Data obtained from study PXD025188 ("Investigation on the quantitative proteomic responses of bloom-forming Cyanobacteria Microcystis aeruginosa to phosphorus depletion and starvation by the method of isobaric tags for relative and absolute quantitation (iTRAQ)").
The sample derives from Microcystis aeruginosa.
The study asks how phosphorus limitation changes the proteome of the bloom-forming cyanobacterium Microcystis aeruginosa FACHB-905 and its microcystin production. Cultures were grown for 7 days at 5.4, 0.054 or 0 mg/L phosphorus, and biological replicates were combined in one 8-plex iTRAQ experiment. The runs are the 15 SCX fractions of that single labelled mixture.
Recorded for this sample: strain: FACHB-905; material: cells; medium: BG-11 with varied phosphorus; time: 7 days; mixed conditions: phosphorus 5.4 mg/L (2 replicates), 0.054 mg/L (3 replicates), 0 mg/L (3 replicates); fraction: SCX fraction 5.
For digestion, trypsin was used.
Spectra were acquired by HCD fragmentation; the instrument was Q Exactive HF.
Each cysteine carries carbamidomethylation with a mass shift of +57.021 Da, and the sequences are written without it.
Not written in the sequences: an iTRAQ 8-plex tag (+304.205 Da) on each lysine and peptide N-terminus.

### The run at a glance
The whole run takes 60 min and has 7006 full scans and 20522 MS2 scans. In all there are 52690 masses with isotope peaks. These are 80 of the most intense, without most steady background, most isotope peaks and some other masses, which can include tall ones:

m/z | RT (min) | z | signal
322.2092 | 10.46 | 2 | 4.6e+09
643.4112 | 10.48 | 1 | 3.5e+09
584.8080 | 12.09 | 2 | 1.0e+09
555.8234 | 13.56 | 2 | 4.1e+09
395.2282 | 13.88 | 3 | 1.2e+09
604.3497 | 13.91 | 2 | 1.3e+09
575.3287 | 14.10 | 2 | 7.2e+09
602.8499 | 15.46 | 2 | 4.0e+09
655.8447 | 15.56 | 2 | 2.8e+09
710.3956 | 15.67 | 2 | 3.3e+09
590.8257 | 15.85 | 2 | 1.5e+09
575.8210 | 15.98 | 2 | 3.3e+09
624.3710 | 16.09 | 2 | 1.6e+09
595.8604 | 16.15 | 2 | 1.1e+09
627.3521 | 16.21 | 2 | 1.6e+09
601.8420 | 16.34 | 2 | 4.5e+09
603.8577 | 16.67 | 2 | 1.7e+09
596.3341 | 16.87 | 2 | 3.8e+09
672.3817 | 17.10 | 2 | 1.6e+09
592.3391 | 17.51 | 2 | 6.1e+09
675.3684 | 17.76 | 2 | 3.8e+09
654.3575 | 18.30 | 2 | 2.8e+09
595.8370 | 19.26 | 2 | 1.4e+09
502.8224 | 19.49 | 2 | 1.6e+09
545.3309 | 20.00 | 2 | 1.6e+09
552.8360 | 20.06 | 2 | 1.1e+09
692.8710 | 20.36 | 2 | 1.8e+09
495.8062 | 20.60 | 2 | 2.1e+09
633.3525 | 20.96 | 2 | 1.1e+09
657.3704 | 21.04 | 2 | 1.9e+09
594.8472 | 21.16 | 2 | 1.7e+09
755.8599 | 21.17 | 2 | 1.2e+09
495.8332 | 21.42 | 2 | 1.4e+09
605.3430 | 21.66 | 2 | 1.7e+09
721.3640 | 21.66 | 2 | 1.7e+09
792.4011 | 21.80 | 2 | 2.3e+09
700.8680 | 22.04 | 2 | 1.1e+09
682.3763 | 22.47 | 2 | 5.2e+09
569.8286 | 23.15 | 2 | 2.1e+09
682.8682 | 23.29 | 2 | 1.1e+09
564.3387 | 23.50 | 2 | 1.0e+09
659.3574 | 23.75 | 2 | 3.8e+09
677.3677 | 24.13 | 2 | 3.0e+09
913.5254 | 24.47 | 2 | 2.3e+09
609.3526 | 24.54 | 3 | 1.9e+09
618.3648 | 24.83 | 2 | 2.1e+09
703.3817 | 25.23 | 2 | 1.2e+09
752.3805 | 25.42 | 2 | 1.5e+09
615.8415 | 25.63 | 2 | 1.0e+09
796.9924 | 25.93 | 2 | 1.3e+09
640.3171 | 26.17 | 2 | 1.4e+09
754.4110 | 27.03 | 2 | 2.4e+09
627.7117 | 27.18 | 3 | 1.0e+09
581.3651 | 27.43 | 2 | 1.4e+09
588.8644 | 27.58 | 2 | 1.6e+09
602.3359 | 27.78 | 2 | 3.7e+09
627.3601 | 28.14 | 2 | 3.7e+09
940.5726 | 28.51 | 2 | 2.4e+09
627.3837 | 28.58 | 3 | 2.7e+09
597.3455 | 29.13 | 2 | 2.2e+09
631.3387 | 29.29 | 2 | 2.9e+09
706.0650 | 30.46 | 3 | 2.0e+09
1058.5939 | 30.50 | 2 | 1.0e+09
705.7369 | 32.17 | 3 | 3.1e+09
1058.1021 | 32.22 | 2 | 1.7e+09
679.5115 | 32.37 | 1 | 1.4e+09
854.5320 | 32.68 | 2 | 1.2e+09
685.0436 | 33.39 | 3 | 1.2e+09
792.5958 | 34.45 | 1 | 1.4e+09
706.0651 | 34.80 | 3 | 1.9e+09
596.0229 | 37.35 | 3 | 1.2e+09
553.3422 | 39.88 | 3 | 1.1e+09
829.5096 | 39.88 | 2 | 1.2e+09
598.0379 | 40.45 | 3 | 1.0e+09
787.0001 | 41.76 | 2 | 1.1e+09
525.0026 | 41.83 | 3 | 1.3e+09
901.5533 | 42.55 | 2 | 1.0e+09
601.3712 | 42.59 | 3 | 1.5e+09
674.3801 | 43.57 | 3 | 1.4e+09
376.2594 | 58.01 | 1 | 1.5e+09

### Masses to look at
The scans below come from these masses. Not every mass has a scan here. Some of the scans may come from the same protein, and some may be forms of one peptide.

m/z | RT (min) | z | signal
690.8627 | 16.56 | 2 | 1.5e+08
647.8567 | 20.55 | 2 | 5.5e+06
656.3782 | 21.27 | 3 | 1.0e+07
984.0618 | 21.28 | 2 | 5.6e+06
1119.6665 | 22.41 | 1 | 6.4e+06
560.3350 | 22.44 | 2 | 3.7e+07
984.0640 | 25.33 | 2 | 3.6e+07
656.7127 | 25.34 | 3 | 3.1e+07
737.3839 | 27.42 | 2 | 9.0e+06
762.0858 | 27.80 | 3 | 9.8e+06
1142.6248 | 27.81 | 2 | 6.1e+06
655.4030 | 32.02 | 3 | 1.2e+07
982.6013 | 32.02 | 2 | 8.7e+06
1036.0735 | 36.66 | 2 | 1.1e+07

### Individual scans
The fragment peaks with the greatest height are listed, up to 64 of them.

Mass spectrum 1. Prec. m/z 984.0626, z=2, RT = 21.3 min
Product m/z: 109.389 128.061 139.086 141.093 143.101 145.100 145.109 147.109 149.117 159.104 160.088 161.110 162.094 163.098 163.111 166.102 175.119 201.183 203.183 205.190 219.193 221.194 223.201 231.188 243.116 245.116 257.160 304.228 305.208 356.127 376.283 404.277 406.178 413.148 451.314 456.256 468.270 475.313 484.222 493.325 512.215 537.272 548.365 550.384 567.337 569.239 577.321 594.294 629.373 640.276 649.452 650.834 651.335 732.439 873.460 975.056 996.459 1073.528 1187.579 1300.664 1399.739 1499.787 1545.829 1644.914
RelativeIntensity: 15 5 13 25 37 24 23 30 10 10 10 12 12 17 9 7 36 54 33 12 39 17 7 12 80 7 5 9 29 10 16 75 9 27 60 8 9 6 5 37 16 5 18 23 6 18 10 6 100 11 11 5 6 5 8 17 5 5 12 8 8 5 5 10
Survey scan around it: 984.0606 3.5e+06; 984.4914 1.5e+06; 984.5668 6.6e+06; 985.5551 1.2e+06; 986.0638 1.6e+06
ID: VATGEEAENIVVK
Confidence: 0.90
Lower-ranked matches: n/a
Protein: RND multidrug efflux transporter (MAE_36130, B0JNK5)
Peak identities: cleaved tag at 305.208; a_1+ at 376.283; b_1+ at 404.277; y_1+ at 451.314; b_2+ at 475.313; a_3+ at 548.365; y_2+ at 550.384; y_3+ at 649.452; b_6-H2O+ at 873.460; p-H2O++ at 975.056; b_8-H2O+ at 1073.528; b_9-H2O+ at 1187.579; b_10-H2O+ at 1300.664; b_11-H2O+ at 1399.739; b_12-NH3+ at 1499.787; y_12-H2O+ at 1545.829

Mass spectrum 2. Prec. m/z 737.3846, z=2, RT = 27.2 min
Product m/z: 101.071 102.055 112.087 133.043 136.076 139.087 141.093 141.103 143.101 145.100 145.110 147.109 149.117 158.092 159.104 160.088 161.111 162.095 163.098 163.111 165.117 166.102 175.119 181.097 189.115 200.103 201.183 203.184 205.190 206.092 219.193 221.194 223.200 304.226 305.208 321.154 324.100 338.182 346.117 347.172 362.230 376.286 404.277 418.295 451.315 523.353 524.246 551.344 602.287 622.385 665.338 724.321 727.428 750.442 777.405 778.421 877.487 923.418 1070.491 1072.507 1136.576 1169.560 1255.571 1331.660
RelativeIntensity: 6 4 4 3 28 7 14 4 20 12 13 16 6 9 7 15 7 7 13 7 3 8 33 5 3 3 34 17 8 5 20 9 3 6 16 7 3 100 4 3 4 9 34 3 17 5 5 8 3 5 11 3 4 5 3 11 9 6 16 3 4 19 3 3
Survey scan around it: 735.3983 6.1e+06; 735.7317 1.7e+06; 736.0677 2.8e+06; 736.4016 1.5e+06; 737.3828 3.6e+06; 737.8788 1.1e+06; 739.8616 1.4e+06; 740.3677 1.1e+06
ID: VFAQAEADYR
Confidence: 0.99
Lower-ranked matches: n/a
Protein: RND multidrug efflux transporter (MAE_36130, B0JNK5)
Peak identities: imm Q at 101.071; imm E at 102.055; imm R-NH3 at 112.087; imm Y at 136.076; y_1-NH3+ at 158.092; y_1+ at 175.119; internal-AQ at 200.103; y_2-NH3+ at 321.154; y_2+ at 338.182; internal-FAQ at 347.172; a_1+ at 376.286; b_1+ at 404.277; a_2+ at 523.353; y_4+ at 524.246; b_2+ at 551.344; b_3+ at 622.385; y_6+ at 724.321; b_4+ at 750.442; y_8+ at 923.418; y_9+ at 1070.491; b_8+ at 1136.576

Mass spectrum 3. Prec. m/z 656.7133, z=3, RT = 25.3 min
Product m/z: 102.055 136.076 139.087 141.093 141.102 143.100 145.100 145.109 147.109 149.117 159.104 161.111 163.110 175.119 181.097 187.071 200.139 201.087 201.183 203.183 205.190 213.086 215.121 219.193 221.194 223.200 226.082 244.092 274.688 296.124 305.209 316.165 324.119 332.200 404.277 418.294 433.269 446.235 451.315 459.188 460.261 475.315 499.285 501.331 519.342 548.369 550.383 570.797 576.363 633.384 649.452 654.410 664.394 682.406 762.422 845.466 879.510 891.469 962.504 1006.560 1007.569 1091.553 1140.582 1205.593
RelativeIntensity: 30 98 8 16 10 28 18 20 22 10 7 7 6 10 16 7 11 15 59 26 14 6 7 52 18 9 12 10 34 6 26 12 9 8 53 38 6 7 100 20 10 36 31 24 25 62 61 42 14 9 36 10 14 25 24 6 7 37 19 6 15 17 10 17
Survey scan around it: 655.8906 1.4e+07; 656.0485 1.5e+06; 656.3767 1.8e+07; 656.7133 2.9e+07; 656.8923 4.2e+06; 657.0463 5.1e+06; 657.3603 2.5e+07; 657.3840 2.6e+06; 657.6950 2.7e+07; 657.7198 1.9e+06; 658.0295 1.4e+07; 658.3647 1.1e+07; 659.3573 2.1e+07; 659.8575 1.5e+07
ID: VATGEEAENIVVK isolated at M+1
Confidence: 0.99
Lower-ranked matches: n/a
Protein: RND multidrug efflux transporter (MAE_36130, B0JNK5)
Peak identities: imm E at 102.055; cleaved tag at 305.209; b_1+ at 404.277; y_1+ at 451.315; b_2+ at 475.315; a_3+ at 548.369; y_2+ at 550.383; b_3+ at 576.363; b_4+ at 633.384; y_3+ at 649.452; b_5+ at 762.422; b_6+ at 891.469; b_7+ at 962.504; b_8+ at 1091.553; b_9+ at 1205.593

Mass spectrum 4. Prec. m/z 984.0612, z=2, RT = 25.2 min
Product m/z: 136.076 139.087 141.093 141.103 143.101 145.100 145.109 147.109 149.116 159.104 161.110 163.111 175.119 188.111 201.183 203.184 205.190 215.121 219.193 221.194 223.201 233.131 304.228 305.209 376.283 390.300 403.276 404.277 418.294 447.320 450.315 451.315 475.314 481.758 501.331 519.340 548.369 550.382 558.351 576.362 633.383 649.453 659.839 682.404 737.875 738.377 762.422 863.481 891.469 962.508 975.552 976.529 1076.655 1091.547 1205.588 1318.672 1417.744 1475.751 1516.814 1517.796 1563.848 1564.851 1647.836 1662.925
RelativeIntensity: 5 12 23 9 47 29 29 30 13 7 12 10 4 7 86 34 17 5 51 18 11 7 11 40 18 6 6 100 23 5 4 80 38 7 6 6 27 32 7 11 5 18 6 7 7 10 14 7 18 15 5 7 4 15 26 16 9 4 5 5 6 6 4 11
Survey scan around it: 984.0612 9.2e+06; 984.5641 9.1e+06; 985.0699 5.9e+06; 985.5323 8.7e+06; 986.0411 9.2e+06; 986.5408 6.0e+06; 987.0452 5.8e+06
The same precursor as scan 1, but 4 min later. The peaks in common include that scan's b_1+, b_2+, y_1+, y_2+ and y_3+.
ID: VATGEEAENIVVK
Confidence: 0.99
Lower-ranked matches: n/a
Protein: RND multidrug efflux transporter (MAE_36130, B0JNK5)
Peak identities: cleaved tag at 305.209; a_1+ at 376.283; b_1+ at 404.277; a_2+ at 447.320; y_1+ at 451.315; b_2+ at 475.314; a_3+ at 548.369; y_2+ at 550.382; b_3-H2O+ at 558.351; b_3+ at 576.362; b_4+ at 633.383; y_3+ at 649.453; b_5+ at 762.422; b_6+ at 891.469; b_7+ at 962.508; p-NH3++ at 975.552; y_7+ at 1076.655; b_8+ at 1091.547; b_9+ at 1205.588; b_10+ at 1318.672; b_11+ at 1417.744; b_12+ at 1516.814; y_12+ at 1563.848; y_12+ isotope at 1564.851

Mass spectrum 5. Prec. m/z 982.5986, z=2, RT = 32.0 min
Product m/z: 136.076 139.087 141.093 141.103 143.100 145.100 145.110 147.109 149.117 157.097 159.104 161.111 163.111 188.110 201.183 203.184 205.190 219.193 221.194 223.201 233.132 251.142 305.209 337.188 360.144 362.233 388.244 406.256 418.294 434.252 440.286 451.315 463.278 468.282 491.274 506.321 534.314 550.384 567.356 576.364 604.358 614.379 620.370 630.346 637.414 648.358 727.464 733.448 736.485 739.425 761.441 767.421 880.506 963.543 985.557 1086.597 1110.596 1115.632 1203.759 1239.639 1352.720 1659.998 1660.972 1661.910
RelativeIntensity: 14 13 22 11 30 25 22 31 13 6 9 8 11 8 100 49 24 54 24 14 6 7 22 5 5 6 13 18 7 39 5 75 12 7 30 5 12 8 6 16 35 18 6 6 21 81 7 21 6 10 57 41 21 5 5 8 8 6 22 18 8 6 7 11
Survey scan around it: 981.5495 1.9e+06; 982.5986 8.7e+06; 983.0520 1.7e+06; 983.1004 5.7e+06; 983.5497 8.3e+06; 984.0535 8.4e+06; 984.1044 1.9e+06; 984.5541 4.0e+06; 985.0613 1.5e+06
ID: TGANIPLSGLVSVK
Confidence: 0.99
Lower-ranked matches: n/a
Protein: RND multidrug efflux transporter (MAE_36130, B0JNK5)
Peak identities: cleaved tag at 305.209; b_1+ at 406.256; y_1+ at 451.315; b_2+ at 463.278; internal-PLSGL at 468.282; a_3+ at 506.321; b_3+ at 534.314; y_2+ at 550.384; b_4-H2O+ at 630.346; y_3+ at 637.414; b_4+ at 648.358; a_5+ at 733.448; y_4+ at 736.485; b_5+ at 761.441; b_9+ at 1115.632; y_9+ at 1203.759

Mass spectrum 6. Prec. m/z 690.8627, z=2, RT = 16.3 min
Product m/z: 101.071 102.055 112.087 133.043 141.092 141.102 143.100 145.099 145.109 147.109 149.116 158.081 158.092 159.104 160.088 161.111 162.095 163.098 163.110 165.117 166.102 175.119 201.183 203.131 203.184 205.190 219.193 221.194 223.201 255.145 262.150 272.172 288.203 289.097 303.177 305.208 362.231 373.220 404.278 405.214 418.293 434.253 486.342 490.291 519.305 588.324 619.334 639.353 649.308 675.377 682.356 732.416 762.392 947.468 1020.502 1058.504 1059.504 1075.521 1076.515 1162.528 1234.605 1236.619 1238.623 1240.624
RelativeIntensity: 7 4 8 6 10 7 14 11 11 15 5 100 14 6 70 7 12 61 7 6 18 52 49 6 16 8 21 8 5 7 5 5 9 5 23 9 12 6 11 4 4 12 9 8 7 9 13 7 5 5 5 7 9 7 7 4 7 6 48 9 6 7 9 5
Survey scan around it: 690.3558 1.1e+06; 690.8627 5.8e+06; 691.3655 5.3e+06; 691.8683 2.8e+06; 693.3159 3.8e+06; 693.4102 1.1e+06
ID: GQEICQVSR
Confidence: 0.99
Lower-ranked matches: n/a
Protein: DUF3386 domain-containing protein (MAE_15540, B0JV42)
Peak identities: imm Q at 101.071; imm E at 102.055; imm R-NH3 at 112.087; imm C(cam) at 133.043; y_1-NH3+ at 158.092; y_1+ at 175.119; y_2+ at 262.150; b_1+ at 362.231; b_2+ at 490.291; b_3+ at 619.334; y_5+ at 649.308; p-NH3++ at 682.356; b_4+ at 732.416; y_6+ at 762.392; b_6+ at 1020.502

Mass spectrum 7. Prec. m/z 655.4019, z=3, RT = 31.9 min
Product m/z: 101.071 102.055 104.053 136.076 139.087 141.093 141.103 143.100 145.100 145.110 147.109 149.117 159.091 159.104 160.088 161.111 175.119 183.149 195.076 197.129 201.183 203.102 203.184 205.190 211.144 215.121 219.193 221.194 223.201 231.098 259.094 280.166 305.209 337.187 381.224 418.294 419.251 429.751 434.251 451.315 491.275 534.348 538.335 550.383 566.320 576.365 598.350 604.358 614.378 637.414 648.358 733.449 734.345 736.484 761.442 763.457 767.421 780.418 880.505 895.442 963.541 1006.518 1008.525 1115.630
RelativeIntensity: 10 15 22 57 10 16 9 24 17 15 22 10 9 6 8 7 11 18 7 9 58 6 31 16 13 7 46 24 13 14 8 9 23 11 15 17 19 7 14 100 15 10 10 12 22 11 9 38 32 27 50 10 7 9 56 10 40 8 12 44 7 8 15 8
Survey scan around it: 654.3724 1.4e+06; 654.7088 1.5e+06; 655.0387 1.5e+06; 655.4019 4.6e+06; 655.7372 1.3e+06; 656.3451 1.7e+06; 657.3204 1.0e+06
The same neutral mass as scan 5, in a different charge state and at about the same time. Recurring here: scan 5's b_4+, b_5+, b_9+, y_1+, y_2+, y_3+ and y_4+.
ID: TGANIPLSGLVSVK
Confidence: 0.99
Lower-ranked matches: n/a
Protein: RND multidrug efflux transporter (MAE_36130, B0JNK5)
Peak identities: cleaved tag at 305.209; y_1+ at 451.315; y_2+ at 550.383; y_3+ at 637.414; b_4+ at 648.358; a_5+ at 733.449; y_4+ at 736.484; b_5+ at 761.442; b_9+ at 1115.630

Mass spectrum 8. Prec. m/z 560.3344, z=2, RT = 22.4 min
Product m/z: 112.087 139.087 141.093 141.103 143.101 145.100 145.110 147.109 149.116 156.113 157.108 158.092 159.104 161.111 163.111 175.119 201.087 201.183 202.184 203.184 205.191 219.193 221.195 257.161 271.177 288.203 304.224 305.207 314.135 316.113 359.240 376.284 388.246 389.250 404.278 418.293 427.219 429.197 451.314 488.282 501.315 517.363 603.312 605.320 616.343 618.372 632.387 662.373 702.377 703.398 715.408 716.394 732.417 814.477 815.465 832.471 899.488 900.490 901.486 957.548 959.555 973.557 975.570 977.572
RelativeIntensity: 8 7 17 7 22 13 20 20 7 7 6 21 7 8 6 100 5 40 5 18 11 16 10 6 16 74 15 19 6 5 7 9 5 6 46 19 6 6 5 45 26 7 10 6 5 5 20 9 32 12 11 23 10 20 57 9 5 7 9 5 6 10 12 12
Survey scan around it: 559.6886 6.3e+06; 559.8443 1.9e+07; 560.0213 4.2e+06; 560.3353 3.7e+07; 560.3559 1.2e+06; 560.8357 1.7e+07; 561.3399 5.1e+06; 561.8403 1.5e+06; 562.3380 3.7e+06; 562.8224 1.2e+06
ID: VIDAEIR
Confidence: 0.98
Lower-ranked matches: n/a
Protein: RND multidrug efflux transporter (MAE_36130, B0JNK5)
Peak identities: imm R-NH3 at 112.087; y_1-H2O+ at 157.108; y_1-NH3+ at 158.092; y_1+ at 175.119; y_2-NH3+ at 271.177; y_2+ at 288.203; internal-DAE at 316.113; a_1+ at 376.284; b_1+ at 404.278; internal-IDAE at 429.197; y_4+ at 488.282; b_2+ at 517.363; y_5+ at 603.312; b_3+ at 632.387; y_6+ at 716.394; b_5+ at 832.471
Probable second peptide in the scan: VVDNIVR/2 at m/z 559.84, with y_4+ at 501.315; y_5+ at 616.343; b_3+ at 618.372; y_6+ at 715.408; b_4+ at 732.417

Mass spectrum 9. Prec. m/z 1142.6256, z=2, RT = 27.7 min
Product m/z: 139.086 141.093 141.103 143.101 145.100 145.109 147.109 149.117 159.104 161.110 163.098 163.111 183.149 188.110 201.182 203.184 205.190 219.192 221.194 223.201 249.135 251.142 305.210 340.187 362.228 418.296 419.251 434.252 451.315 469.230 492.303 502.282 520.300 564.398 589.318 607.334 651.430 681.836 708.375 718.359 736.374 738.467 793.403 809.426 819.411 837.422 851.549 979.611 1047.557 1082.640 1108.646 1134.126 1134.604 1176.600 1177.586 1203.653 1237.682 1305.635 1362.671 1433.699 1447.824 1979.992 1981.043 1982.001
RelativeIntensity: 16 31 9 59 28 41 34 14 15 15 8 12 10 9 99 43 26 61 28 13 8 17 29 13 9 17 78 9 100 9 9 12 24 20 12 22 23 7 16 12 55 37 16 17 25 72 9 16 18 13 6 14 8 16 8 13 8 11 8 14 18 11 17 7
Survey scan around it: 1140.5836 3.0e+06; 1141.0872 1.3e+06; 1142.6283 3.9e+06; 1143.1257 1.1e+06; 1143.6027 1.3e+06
ID: NTSETPIEEGAISSLK
Confidence: 0.99
Lower-ranked matches: n/a
Protein: RND multidrug efflux transporter (MAE_36130, B0JNK5)
Peak identities: cleaved tag at 305.210; internal-PIE at 340.187; b_1+ at 419.251; y_1+ at 451.315; internal-PIEE at 469.230; a_2+ at 492.303; b_2+ at 520.300; y_2+ at 564.398; b_3-H2O+ at 589.318; b_3+ at 607.334; y_3+ at 651.430; a_4+ at 708.375; b_4-H2O+ at 718.359; b_4+ at 736.374; y_4+ at 738.467; a_5+ at 809.426; b_5-H2O+ at 819.411; b_5+ at 837.422; y_5+ at 851.549; y_7+ at 979.611; b_7+ at 1047.557; y_8+ at 1108.646; p-NH3++ at 1134.126; b_8+ at 1176.600; y_9+ at 1237.682; b_9+ at 1305.635; b_10+ at 1362.671; b_11+ at 1433.699; y_11+ at 1447.824

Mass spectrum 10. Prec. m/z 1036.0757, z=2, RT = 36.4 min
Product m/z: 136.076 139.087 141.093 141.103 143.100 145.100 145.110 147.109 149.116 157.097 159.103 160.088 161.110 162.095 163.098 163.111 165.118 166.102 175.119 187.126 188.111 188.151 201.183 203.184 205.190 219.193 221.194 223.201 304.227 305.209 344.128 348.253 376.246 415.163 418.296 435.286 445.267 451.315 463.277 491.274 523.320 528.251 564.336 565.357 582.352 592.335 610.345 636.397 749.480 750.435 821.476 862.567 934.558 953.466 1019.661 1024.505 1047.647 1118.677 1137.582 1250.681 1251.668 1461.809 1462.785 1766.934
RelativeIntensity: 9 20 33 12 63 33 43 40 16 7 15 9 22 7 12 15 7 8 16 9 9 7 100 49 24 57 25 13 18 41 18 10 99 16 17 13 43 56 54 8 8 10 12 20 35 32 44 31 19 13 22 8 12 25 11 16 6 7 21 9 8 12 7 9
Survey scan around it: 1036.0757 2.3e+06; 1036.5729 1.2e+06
ID: ASFPMDALIANANK
Confidence: 0.99
Lower-ranked matches: n/a
Protein: RND multidrug efflux transporter (MAE_36130, B0JNK5)
Peak identities: cleaved tag at 305.209; internal-PMD at 344.128; a_1+ at 348.253; b_1+ at 376.246; internal-PMDA at 415.163; a_2+ at 435.286; b_2-H2O+ at 445.267; y_1+ at 451.315; b_2+ at 463.277; y_2+ at 565.357; a_3+ at 582.352; b_3-H2O+ at 592.335; b_3+ at 610.345; y_3+ at 636.397; y_4+ at 750.435; y_5+ at 821.476; y_6+ at 934.558; b_6+ at 953.466; b_7+ at 1024.505; y_7+ at 1047.647; y_8+ at 1118.677; b_8+ at 1137.582; b_9+ at 1250.681; y_11+ at 1461.809

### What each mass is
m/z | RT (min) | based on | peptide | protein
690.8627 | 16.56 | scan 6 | GQEICQVSR | DUF3386 domain-containing protein (B0JV42)
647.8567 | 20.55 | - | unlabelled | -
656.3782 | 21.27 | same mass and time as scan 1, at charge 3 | VATGEEAENIVVK | RND multidrug efflux transporter (B0JNK5)
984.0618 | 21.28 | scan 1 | VATGEEAENIVVK | RND multidrug efflux transporter (B0JNK5)
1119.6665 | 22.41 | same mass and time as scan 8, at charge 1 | VIDAEIR | RND multidrug efflux transporter (B0JNK5)
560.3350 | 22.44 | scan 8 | VIDAEIR | RND multidrug efflux transporter (B0JNK5)
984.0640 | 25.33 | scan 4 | VATGEEAENIVVK | RND multidrug efflux transporter (B0JNK5)
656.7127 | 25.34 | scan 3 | VATGEEAENIVVK isolated at M+1 | RND multidrug efflux transporter (B0JNK5)
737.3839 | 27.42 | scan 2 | VFAQAEADYR | RND multidrug efflux transporter (B0JNK5)
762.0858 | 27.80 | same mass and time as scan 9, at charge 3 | NTSETPIEEGAISSLK | RND multidrug efflux transporter (B0JNK5)
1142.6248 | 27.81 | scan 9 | NTSETPIEEGAISSLK | RND multidrug efflux transporter (B0JNK5)
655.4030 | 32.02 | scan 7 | TGANIPLSGLVSVK | RND multidrug efflux transporter (B0JNK5)
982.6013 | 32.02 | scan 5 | TGANIPLSGLVSVK | RND multidrug efflux transporter (B0JNK5)
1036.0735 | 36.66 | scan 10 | ASFPMDALIANANK | RND multidrug efflux transporter (B0JNK5)

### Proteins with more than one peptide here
- Scans 1, 2, 3, 4, 5, 7, 8, 9 and 10: 6 peptides of RND multidrug efflux transporter (MAE_36130, B0JNK5). These scans cover residues 170-176, 250-262, 695-708, 777-786, 801-814 and 1077-1092 of its 1100 residues.